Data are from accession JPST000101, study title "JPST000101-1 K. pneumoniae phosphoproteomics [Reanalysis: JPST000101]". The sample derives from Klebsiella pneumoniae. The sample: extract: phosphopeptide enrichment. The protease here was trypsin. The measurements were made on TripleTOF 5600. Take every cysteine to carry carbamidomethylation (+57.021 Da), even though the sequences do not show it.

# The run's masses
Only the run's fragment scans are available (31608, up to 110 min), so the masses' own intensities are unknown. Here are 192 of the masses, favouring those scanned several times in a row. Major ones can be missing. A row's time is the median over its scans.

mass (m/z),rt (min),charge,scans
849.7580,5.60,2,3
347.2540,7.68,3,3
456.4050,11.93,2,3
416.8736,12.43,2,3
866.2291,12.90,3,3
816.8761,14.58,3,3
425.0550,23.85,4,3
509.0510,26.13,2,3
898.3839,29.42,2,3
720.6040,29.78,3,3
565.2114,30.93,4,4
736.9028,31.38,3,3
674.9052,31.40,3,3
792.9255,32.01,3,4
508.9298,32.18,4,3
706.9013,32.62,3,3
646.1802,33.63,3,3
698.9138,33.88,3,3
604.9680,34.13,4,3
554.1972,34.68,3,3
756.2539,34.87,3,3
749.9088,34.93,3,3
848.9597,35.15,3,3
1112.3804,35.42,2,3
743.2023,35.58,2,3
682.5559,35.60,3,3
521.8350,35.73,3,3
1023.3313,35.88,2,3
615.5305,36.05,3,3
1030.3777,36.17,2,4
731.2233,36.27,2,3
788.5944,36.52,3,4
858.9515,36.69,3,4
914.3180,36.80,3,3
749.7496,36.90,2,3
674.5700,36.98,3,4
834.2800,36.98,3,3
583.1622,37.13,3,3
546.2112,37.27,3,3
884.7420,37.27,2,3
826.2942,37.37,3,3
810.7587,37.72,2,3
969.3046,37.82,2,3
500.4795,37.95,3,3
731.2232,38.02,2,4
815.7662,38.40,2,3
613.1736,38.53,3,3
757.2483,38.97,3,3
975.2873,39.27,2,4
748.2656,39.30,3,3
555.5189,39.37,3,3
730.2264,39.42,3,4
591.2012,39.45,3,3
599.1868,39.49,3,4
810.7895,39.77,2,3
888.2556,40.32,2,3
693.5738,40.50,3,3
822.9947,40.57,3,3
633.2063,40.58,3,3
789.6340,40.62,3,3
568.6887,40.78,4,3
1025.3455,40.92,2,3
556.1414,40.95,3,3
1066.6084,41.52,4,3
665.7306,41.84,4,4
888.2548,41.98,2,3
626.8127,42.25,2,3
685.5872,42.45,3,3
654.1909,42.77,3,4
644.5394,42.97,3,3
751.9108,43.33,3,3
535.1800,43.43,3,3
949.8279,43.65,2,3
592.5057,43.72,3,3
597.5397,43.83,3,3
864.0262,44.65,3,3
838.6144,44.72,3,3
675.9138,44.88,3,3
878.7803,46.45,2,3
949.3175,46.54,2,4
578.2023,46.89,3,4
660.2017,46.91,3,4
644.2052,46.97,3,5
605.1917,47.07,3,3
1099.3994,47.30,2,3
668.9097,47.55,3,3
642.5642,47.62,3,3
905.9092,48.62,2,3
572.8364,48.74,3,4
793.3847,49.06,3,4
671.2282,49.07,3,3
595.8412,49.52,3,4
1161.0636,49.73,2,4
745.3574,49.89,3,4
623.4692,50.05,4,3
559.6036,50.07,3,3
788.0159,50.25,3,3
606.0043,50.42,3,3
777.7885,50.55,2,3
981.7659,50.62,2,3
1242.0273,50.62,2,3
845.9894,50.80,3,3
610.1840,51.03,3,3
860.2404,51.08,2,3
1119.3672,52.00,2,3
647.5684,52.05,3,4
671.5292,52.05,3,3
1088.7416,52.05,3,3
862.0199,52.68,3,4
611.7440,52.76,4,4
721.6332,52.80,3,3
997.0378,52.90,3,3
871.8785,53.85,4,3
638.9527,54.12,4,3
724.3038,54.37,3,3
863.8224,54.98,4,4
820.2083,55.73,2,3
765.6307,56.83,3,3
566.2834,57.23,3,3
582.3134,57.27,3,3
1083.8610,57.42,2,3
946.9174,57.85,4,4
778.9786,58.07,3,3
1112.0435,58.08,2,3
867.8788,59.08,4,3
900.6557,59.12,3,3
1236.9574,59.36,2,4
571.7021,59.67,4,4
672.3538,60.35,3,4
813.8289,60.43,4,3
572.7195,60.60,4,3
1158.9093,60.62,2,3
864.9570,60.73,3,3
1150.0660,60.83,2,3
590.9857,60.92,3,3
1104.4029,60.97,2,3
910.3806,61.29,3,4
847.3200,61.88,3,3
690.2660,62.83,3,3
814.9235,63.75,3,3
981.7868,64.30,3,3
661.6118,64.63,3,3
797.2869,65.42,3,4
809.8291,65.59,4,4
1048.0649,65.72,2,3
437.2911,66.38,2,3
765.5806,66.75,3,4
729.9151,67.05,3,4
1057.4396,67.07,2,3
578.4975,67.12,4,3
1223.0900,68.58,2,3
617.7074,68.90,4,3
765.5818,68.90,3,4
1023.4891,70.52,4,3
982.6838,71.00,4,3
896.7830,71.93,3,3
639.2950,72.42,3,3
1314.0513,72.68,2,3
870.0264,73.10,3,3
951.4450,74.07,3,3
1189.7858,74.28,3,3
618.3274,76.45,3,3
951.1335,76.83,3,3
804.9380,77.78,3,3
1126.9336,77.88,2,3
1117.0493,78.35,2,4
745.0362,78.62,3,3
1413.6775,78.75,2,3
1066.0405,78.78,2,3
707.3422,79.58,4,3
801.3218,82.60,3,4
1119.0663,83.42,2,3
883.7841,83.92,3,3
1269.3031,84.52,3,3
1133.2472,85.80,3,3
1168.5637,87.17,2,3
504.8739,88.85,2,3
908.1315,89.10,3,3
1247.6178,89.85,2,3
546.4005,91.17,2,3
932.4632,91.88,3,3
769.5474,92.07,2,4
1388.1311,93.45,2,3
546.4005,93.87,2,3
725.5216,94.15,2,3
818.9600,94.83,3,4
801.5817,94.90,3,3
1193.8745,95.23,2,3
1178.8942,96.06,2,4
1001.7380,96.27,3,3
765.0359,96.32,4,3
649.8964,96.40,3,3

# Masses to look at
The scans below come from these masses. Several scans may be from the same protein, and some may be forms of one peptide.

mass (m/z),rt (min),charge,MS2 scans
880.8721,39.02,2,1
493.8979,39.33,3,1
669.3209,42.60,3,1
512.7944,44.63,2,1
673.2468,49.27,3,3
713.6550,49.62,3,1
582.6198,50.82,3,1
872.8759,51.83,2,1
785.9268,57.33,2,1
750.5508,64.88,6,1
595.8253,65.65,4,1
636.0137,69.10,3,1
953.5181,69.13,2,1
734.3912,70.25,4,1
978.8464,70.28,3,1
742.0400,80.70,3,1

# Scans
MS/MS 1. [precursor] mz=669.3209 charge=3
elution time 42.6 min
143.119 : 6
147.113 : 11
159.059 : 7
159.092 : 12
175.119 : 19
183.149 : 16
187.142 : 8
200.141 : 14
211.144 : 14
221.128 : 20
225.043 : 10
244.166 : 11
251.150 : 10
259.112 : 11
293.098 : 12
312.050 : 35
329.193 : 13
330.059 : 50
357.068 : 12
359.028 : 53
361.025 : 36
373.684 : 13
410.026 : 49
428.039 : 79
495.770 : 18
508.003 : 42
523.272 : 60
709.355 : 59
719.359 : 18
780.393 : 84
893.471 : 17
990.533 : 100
Ranked matches:
1) ST(ph)PSHLNAQPLAWGHGPR	50%
2) S(ph)TPSHLNAQPLAWGHGPR	20%
3) STPS(ph)HLNAQPLAWGHGPR	15%
Protein: Thioredoxin (FME62_22175, A0A332KS36)
Marked peaks (first sequence): y9 at 990.533; y7 at 780.393; y5 at 523.272; y6 at 709.355; y1 at 175.119; y9(2+) at 495.770; b7-H3PO4 at 719.359; y8 at 893.471; int(PL-CO) at 183.149; int(PL) at 211.144; y3 at 329.193; immonium W at 159.092; int(HL) at 251.150

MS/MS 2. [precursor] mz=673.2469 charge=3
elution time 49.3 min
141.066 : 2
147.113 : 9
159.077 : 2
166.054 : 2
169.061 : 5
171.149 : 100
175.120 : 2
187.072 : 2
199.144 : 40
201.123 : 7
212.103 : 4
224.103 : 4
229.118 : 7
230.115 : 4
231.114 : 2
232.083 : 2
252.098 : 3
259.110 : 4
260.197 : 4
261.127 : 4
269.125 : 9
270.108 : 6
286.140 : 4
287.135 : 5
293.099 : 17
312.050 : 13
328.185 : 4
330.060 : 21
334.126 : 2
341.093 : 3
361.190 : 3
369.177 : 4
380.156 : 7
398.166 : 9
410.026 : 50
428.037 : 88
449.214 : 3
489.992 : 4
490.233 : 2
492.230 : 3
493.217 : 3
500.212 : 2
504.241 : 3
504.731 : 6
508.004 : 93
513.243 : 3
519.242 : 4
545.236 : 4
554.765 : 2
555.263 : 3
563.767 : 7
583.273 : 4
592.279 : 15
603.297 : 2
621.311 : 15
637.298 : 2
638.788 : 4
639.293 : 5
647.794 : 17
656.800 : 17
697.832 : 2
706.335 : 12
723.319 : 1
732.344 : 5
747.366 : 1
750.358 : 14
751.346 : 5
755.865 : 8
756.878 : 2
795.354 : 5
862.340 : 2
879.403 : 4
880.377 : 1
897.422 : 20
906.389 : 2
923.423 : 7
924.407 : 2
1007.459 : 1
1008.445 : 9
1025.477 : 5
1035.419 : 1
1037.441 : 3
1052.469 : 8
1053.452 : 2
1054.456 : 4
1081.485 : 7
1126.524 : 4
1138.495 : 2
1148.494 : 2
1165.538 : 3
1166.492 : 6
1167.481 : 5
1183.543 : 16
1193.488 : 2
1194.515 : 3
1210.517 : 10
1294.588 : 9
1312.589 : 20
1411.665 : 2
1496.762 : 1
Ranked matches: no peptide assigned

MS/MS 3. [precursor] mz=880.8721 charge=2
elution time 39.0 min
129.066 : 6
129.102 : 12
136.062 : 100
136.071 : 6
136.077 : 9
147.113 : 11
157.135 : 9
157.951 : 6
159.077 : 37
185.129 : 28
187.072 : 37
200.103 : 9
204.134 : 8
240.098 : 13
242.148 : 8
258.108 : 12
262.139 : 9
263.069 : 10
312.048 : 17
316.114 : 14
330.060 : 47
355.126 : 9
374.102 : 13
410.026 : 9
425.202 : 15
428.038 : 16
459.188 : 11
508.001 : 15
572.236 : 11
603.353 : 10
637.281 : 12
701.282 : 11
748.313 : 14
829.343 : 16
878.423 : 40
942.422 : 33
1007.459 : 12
Ranked matches:
1) DAEQDM(ox)IIQEM(ox)YDK	99%
Protein: LPS-assembly lipoprotein LptE (rlpB, A6T6A2)
Marked peaks: y7-CH4SO at 878.423; a2 at 159.077; b2 at 187.072; y7 at 942.422; y6 at 829.343; y3 at 425.202; b3 at 316.114; y5-CH4SO at 637.281; y1-H2O at 129.102; y4 at 572.236; y1 at 147.113; y5 at 701.282; immonium Y at 136.077; y2 at 262.139

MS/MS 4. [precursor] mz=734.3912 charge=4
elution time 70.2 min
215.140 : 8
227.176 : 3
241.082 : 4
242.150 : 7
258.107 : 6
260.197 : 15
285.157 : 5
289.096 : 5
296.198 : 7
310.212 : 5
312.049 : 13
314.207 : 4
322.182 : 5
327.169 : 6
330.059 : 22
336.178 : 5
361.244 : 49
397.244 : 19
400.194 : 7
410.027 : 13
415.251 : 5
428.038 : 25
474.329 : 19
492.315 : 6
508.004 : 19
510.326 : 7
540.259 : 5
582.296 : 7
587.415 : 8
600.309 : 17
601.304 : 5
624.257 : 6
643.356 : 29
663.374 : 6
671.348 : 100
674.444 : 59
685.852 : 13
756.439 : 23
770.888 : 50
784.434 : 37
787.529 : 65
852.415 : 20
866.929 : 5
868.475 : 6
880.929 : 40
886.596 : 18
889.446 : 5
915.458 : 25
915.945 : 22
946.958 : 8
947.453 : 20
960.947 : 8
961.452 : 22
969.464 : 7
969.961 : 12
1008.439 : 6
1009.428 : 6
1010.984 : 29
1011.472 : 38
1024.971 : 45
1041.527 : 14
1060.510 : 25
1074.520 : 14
Ranked matches:
1) GRGEISAIQEVERDYGCQVISIITLK	99%
Protein: Orotate phosphoribosyltransferase (pyrE, A6TFN4)
Marked peaks: b7 at 671.348; y7 at 787.529; y6 at 674.444; b14(2+) at 770.888; y3 at 361.244; b18(2+) at 1024.971; b16(2+) at 880.929; b8 at 784.434; a7 at 643.356; a8 at 756.439; b15(2+) at 852.415; y4 at 474.329; y8 at 886.596; b6 at 600.309; y2 at 260.197; b10 at 1041.527; b19(2+) at 1074.520; int(IT) at 215.140; b17(2+) at 960.947; y5 at 587.415; b4 at 400.194; int(ISI-H2O) at 296.198; int(IQ) at 242.150; b6-H2O at 582.296; b7-H2O(2+) at 327.169; int(QE) at 258.107; b7(2+) at 336.178; int(CQ) at 289.096; int(ISI) at 314.207; int(II) at 227.176

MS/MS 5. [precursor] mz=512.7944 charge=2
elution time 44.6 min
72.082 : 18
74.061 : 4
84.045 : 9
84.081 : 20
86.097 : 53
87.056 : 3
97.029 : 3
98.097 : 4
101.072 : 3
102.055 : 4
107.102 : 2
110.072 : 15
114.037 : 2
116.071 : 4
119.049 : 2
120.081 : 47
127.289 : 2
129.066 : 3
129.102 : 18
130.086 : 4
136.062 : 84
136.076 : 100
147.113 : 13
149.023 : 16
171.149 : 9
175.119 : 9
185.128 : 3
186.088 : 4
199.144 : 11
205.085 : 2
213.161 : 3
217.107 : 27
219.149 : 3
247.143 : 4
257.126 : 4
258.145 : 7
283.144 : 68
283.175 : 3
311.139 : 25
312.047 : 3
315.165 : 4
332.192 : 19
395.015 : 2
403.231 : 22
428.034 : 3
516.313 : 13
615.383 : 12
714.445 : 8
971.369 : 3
Ranked matches:
1) YFVVIAGQK	99%
Protein: Exported protein (bhsA_1, A0A378A041)
Marked peaks: immonium Y at 136.076; a2 at 283.144; immonium L/I at 86.097; immonium F at 120.081; b2 at 311.139; y4 at 403.231; immonium K-NH3 at 84.081; y3 at 332.192; immonium V at 72.082; y1-H2O at 129.102; y5 at 516.313; y1 at 147.113; y6 at 615.383; int(VV) at 199.144; immonium Q-NH3 at 84.045; int(VV-CO) at 171.149; y7 at 714.445; y2-NH3 at 258.145; y3-NH3 at 315.165; int(GQ) at 186.088; int(FV) at 247.143; int(AGQ) at 257.126; y1-NH3 at 130.086; int(VI) at 213.161; int(AG) at 129.066; immonium Q at 101.072; int(FV-CO) at 219.149; int(IA) at 185.128

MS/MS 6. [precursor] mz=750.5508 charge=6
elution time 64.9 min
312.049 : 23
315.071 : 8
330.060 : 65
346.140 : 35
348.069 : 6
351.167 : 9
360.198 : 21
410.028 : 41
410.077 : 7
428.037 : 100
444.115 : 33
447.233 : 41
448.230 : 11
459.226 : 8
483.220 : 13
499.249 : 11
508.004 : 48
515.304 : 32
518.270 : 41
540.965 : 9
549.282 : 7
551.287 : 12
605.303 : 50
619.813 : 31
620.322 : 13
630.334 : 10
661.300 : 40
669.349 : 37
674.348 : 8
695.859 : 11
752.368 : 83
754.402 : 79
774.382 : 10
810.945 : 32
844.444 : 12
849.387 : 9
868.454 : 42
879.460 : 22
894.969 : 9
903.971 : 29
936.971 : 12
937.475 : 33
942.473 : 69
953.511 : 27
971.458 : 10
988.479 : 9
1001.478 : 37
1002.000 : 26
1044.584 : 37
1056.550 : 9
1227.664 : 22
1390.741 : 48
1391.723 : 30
Ranked matches:
1) LLIDTFHHHLYPQAADEFSQVEVADIGLVHLSGVDDSRPR at M+1	85%
Protein: Inosose isomerase (iolI_1, A0A378FZR6)
Marked peaks: y14(2+) at 754.402; y16(2+) at 868.454; y12(2+) at 669.349; b16(2+) iso1 at 937.475; y15(2+) at 810.945; y4 at 515.304; y11(2+) at 619.813; y17(2+) at 903.971; y18(2+) at 953.511; b10 at 1227.664; b15(2+) at 879.460; int(PQAAD) at 483.220; b16(2+) at 936.971; y10(2+) at 551.287; b11(2+) at 695.859; y9-NH3 at 971.458; y5 at 630.334; y9 at 988.479; y17-H2O(2+) at 894.969; y15(3+) at 540.965

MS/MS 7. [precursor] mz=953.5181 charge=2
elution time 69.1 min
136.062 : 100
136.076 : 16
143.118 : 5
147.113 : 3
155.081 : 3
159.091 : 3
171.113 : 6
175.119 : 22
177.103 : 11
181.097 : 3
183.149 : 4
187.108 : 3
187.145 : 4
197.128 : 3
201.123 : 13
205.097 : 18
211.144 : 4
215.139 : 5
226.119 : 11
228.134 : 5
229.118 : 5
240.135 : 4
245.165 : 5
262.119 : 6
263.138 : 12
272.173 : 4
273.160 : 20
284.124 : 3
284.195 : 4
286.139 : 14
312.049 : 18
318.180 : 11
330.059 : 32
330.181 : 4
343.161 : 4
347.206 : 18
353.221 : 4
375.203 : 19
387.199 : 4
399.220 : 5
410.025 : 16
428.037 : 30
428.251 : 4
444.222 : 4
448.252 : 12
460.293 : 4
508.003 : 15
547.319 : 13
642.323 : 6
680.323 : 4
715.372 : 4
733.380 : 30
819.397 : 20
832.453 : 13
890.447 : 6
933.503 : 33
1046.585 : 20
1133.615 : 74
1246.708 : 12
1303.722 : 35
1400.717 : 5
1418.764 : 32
Ranked matches:
1) GFIGIDGISLTVGEVTATR	99%
Protein: Riboflavin synthase (FXN67_00940, A0A5E1PHA4)
Marked peaks: y11 at 1133.615; y13 at 1303.722; y9 at 933.503; y14 at 1418.764; y7 at 733.380; y1 at 175.119; y10 at 1046.585; b4 at 375.203; b2 at 205.097; y3 at 347.206; int(GID) at 286.139; y5 at 547.319; int(IS) at 201.123; y8 at 832.453; y12 at 1246.708; y4 at 448.252; a2 at 177.103; b3 at 318.180; b7-H2O at 642.323; int(IG) at 171.113; int(IG-CO) at 143.118; int(LT) at 215.139; int(ID) at 229.118; y7-H2O at 715.372; int(IGI) at 284.195; int(LT-CO) at 187.145; y3-NH3 at 330.181; int(GIDG) at 343.161; int(LT-H2O) at 197.128

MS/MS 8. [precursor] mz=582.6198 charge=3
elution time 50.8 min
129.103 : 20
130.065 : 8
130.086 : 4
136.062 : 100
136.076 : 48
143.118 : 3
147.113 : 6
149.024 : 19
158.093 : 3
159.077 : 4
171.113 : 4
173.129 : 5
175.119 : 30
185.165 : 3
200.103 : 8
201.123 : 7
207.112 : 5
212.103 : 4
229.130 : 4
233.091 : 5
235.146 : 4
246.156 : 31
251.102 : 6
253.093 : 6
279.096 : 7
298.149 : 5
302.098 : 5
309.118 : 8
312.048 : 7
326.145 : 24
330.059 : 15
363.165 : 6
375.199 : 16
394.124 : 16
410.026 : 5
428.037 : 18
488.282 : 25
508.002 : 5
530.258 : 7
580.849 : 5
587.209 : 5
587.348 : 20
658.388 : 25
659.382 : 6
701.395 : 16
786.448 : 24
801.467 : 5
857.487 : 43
Ranked matches:
1) YDDAPNNVAQAVIEAR	99%
Protein: Elongation factor G (fusA_2, A0A2X3DBK0)
Marked peaks: immonium Y at 136.076; y8 at 857.487; y2 at 246.156; y1 at 175.119; y6 at 658.388; y4 at 488.282; int(PNN) at 326.145; y7 at 786.448; y5 at 587.348; y3 at 375.199; b3 at 394.124; int(AQ) at 200.103; b2 at 279.096; a2 at 251.102; int(DDA) at 302.098; int(VA) at 171.113; int(PN) at 212.103; y2-NH3 at 229.130; int(VA-CO) at 143.118; y1-NH3 at 158.093

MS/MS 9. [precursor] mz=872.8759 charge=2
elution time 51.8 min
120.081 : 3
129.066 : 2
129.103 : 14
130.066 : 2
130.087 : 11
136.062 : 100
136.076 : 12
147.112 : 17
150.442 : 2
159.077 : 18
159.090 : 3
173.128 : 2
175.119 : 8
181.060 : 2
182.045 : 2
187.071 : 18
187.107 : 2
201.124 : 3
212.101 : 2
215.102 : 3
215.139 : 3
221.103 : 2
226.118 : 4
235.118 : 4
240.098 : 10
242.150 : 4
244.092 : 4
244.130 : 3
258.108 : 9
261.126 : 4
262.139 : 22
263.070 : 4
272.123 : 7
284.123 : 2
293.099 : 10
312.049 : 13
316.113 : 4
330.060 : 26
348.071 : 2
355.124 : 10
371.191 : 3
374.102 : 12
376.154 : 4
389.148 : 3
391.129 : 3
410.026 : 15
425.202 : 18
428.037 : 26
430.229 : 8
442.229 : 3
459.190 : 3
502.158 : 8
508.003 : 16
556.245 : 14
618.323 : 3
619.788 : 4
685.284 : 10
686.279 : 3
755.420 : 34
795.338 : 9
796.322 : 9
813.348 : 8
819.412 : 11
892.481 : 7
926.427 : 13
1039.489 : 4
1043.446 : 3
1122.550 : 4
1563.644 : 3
Against scan 3, this peptide measures about 15.99 Da lighter. Recurring here: that scan's b2, b3, y1, y2 and y3. Shifted by that mass: scan 3's y4 to 556.245, y5 to 685.284, y6 to 813.348, y7 to 926.427.
Ranked matches:
1) DAEQDM(ox)IIQEMYDK	99%
Protein: LPS-assembly lipoprotein LptE (rlpB, A6T6A2)
Marked peaks: y2 at 262.139; y3 at 425.202; b2 at 187.071; a2 at 159.077; y1 at 147.112; y1-H2O at 129.103; y4 at 556.245; y7 at 926.427; immonium Y at 136.076; y1-NH3 at 130.087; y5 at 685.284; y6-NH3 at 796.322; y6-H2O at 795.338; y6 at 813.348; y9-CH4SO at 1122.550; b3 at 316.113; int(DM(ox)I) at 376.154; int(IQE) at 371.191; int(QEM) at 389.148; int(QDM(ox)) at 391.129; y2-H2O at 244.130

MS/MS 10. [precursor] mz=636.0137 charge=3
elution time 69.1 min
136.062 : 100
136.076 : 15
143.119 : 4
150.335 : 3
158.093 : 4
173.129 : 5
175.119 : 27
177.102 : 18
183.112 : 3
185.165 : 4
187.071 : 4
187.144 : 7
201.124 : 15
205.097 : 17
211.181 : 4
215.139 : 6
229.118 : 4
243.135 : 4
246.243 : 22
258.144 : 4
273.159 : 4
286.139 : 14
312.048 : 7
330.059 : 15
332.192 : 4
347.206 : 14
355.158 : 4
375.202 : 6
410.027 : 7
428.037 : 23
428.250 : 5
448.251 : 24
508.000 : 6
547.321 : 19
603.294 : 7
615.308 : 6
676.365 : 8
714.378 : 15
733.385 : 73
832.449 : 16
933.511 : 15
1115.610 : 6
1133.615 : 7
The same neutral mass as scan 7, at another charge and at about the same time. Recurring here: that scan's y1, y3, y4, y5, y7, y8, y9 and y11.
Ranked matches:
1) GFIGIDGISLTVGEVTATR	99%
Protein: Riboflavin synthase (FXN67_00940, A0A5E1PHA4)
Marked peaks: y7 at 733.385; y1 at 175.119; y4 at 448.251; y5 at 547.321; a2 at 177.102; b2 at 205.097; y8 at 832.449; y9 at 933.511; int(IS) at 201.124; y3 at 347.206; int(GID) at 286.139; y6 at 676.365; int(LT-CO) at 187.144; y11 at 1133.615; int(LT) at 215.139; y11-H2O at 1115.610; b4 at 375.202; int(IS-CO) at 173.129; y1-NH3 at 158.093; int(GIS) at 258.144; int(GE) at 187.071; int(ID) at 229.118; int(IS-H2O) at 183.112

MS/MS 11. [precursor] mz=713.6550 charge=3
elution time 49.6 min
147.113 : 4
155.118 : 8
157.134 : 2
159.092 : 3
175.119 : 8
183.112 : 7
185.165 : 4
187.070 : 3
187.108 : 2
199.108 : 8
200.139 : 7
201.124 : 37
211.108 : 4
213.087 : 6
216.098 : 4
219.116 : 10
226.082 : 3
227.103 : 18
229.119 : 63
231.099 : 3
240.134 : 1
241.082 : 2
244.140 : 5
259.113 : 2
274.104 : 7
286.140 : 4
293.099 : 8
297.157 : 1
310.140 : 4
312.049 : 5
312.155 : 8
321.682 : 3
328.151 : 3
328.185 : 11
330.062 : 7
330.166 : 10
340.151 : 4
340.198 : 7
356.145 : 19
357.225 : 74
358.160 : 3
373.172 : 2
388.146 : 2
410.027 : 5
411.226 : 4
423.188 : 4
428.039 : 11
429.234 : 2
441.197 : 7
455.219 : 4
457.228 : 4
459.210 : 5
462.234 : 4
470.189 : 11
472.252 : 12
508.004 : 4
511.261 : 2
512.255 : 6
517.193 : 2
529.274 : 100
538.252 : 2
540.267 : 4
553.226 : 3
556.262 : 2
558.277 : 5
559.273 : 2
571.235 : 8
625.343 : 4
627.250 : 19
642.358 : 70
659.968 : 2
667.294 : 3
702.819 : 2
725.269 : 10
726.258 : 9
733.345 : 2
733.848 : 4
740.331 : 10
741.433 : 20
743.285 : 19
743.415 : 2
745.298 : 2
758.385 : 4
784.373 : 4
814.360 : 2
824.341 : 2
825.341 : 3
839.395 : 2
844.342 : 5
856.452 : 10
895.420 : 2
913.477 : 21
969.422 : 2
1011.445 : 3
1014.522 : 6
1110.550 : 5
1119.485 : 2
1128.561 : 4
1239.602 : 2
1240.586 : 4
Ranked matches:
1) VEVETPEENTGDVIGDLS(ph)R	99%
Protein: Elongation factor G (fusA_2, A0A2X3DBK0)
Marked peaks: y5-H3PO4 at 529.274; y3-H3PO4 at 357.225; y6-H3PO4 at 642.358; b2 at 229.119; a2 at 201.124; y9-H3PO4 at 913.477; y7-H3PO4 at 741.433; y5 at 627.250; int(PEE) at 356.145; int(PE) at 227.103; y4-H3PO4 at 472.252; int(PEEN) at 470.189; b3 at 328.185; y8-H3PO4 at 856.452; y6 at 740.331; int(VET) at 330.166; int(TP) at 199.108; y1 at 175.119; int(PEENT) at 571.235; int(VET-H2O) at 312.155; int(TGD) at 274.104; int(ET-H2O) at 213.087; y10-H3PO4 at 1014.522; y2-H3PO4 at 244.140; b5 at 558.277; int(EVET) at 459.210; int(IGD) at 286.140; b4 at 457.228; y11-H3PO4 at 1128.561; int(EVE-H2O) at 340.151; b5-H2O at 540.267; int(ETP-H2O) at 310.140; b7 at 784.373; b2-H2O at 211.108; int(NT) at 216.098; y9 at 1011.445; y6-H3PO4(2+) at 321.682; int(EVE) at 358.160; int(ETP) at 328.151; int(ET) at 231.099; int(NTGD) at 388.146; a4 at 429.234; int(TGDV) at 373.172; y7 at 839.395

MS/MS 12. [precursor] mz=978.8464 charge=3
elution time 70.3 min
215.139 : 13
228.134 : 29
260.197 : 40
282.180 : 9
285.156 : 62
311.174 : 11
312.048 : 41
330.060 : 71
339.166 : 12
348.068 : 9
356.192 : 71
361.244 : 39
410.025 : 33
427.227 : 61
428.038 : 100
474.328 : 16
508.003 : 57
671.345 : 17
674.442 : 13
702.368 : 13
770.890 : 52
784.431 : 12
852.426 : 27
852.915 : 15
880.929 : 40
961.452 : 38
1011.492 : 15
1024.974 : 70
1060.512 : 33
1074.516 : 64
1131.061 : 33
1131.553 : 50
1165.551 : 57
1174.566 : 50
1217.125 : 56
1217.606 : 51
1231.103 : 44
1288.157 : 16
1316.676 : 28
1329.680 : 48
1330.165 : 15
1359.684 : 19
Same neutral mass as scan 4, at another charge and at about the same time. Shared peaks include that scan's b15(2+), b16(2+), b18(2+), b19(2+), y2, y3, y4 and y6.
Ranked matches:
1) GRGEISAIQEVERDYGCQVISIITLK	90%
Protein: Orotate phosphoribosyltransferase (pyrE, A6TFN4)
Marked peaks: b18(2+) at 1024.974; b19(2+) at 1074.516; b21-H2O(2+) at 1165.551; b14(2+) at 770.890; b21(2+) at 1174.566; b22(2+) at 1231.103; b16(2+) at 880.929; y2 at 260.197; y3 at 361.244; b20(2+) at 1131.061; int(QV) at 228.134; b15(2+) at 852.426; b7 at 671.345; y4 at 474.328; int(IT) at 215.139; y6 at 674.442; b8 at 784.431

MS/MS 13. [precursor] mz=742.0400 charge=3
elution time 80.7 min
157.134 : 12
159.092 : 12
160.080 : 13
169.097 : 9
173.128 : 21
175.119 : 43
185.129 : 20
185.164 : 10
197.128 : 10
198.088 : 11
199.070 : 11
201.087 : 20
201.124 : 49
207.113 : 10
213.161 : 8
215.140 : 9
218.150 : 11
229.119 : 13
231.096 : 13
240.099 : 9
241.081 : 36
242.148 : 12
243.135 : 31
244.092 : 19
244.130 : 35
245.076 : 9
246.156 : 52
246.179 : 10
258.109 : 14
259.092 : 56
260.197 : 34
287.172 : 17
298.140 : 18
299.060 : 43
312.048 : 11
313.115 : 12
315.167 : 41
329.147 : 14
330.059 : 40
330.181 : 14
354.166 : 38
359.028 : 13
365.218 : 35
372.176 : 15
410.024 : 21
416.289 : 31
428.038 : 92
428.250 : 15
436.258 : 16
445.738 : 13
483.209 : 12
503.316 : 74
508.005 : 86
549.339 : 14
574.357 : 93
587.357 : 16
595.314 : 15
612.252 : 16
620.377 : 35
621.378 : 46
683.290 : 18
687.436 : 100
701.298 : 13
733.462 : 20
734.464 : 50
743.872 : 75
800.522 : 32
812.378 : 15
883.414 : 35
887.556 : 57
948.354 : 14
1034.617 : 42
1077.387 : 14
Ranked matches:
1) EELEEACSELFSLIASGVIK	99%
Protein: NADPH:quinone reductase (FXN67_20930, A0A485WNV2)
Marked peaks: y7 at 687.436; y6 at 574.357; y5 at 503.316; y9 at 887.556; b2 at 259.092; y10 at 1034.617; int(ASGV) at 315.167; b3-H2O at 354.166; b2-H2O at 241.081; int(SGV) at 244.130; y2 at 260.197; y8 at 800.522; y4 at 416.289; b6-H2O at 683.290; b5-H2O at 612.252; b3 at 372.176; b8 at 948.354; b9 at 1077.387; b6 at 701.298; a2 at 231.096; b4-H2O at 483.209

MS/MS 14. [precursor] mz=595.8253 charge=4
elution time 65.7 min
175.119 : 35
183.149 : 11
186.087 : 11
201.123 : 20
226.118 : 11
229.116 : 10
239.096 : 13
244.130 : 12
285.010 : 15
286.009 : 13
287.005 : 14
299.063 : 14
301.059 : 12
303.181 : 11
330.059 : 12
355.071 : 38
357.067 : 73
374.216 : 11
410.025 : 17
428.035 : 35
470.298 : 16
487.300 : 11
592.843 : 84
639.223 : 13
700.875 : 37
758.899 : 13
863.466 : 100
Ranked matches:
1) NALDKIPLDTDLRDAIELAQR	90%
Protein: Dual-action ribosomal maturation protein DarP (darP, A0A331WJI1)
Marked peaks: y15(2+) at 863.466; y10(2+) at 592.843; y12(2+) at 700.875; y1 at 175.119; int(LDKI) at 470.298; int(DK) at 244.130; y4 at 487.300; b2 at 186.087; y3 at 374.216; y2 at 303.181

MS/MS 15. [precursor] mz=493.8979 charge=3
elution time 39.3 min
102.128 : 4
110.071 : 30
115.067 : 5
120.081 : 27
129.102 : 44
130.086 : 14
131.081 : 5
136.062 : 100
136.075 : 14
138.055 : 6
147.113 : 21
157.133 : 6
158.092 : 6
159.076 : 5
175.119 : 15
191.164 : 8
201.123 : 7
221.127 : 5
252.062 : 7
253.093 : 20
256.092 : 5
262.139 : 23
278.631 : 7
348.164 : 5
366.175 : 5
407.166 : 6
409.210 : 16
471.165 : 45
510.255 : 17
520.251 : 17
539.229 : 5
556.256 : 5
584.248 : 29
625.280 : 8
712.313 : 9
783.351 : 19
Ranked matches:
1) AM(ox)HDLIASDTFDK	99%
Protein: ATP-independent periplasmic protein-refolding chaperone (KPZU09_20870, A0A919HYE4)
Marked peaks: b4 at 471.165; y1-H2O at 129.102; immonium H at 110.071; b5 at 584.248; immonium F at 120.081; y2 at 262.139; y1 at 147.113; int(HD) at 253.093; y7 at 783.351; y4 at 510.255; b5-CH4SO at 520.251; y3 at 409.210; y1-NH3 at 130.086; y6 at 712.313; y5 at 625.280; b4-CH4SO at 407.166; a5 at 556.256; int(AS) at 159.076; int(HDL) at 366.175; int(AS-CO) at 131.081

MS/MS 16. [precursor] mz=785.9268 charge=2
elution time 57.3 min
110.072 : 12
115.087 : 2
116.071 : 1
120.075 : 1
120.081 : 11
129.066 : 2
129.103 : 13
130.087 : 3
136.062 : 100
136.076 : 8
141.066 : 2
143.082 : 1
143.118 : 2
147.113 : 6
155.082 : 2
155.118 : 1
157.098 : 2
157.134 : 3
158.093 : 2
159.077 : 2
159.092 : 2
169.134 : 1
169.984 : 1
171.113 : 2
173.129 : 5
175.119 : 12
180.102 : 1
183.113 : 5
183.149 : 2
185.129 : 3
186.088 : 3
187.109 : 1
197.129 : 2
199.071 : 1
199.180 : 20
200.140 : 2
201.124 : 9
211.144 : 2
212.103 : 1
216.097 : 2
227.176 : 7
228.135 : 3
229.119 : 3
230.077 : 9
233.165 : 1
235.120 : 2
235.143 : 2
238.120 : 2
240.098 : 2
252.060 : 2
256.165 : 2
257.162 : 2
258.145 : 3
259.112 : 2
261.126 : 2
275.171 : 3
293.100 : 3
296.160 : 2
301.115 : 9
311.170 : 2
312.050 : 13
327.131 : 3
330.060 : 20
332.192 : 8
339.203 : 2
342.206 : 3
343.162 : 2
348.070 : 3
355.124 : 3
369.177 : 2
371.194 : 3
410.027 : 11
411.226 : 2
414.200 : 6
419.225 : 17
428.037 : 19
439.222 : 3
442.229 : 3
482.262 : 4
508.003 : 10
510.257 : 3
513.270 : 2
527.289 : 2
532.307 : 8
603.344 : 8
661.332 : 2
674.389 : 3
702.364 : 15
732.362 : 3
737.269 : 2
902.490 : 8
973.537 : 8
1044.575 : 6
Ranked matches:
1) LLDNAAADLAAISGQK	90%
Protein: Large ribosomal subunit protein uL5 (rplE, A6TEW0)
Marked peaks: a2 at 199.180; y4 at 419.225; y1-H2O at 129.103; int(DNA) at 301.115; y6 at 603.344; y9 at 902.490; y3 at 332.192; y10 at 973.537; y5 at 532.307; b2 at 227.176; y1 at 147.113; y11 at 1044.575; int(LDNA) at 414.200; y1-NH3 at 130.087; y7 at 674.389; int(AADL) at 371.194; y2-NH3 at 258.145; b5-NH3 at 510.257; b3 at 342.206; b4-NH3 at 439.222; y2 at 275.171; b5 at 527.289; int(LAA) at 256.165; int(LDN) at 343.162; y2-H2O at 257.162

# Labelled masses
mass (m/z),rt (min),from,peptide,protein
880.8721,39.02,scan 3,DAEQDM(ox)IIQEM(ox)YDK,rlpB
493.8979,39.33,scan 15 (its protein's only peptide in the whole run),AM(ox)HDLIASDTFDK,ATP-independent periplasmic protein-refolding chaperone (A0A919HYE4) (rests on one peptide)
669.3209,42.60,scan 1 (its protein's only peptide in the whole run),ST(ph)PSHLNAQPLAWGHGPR (site uncertain),Thioredoxin (A0A332KS36) (rests on one peptide)
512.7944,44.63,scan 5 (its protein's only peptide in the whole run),YFVVIAGQK,Exported protein (A0A378A041) (rests on one peptide)
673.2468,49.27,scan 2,unassigned,-
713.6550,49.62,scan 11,VEVETPEENTGDVIGDLS(ph)R,Elongation factor G (A0A2X3DBK0)
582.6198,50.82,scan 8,YDDAPNNVAQAVIEAR,Elongation factor G (A0A2X3DBK0)
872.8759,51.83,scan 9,DAEQDM(ox)IIQEMYDK,rlpB
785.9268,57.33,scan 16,LLDNAAADLAAISGQK,rplE
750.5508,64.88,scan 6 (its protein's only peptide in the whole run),LLIDTFHHHLYPQAADEFSQVEVADIGLVHLSGVDDSRPR at M+1,Inosose isomerase (A0A378FZR6) (rests on one peptide)
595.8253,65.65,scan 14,NALDKIPLDTDLRDAIELAQR,darP
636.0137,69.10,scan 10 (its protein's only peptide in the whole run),GFIGIDGISLTVGEVTATR,Riboflavin synthase (A0A5E1PHA4) (rests on one peptide)
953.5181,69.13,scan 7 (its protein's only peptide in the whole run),GFIGIDGISLTVGEVTATR,Riboflavin synthase (A0A5E1PHA4) (rests on one peptide)
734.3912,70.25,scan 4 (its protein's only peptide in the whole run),GRGEISAIQEVERDYGCQVISIITLK,pyrE (rests on one peptide)
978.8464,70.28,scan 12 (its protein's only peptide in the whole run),GRGEISAIQEVERDYGCQVISIITLK,pyrE (rests on one peptide)
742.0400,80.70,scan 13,EELEEACSELFSLIASGVIK,NADPH:quinone reductase (A0A485WNV2)

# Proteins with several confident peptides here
- Scans 8 and 11: 2 peptides of Elongation factor G (fusA_2, A0A2X3DBK0). These scans cover residues 619-637 and 687-702 of its 704 residues.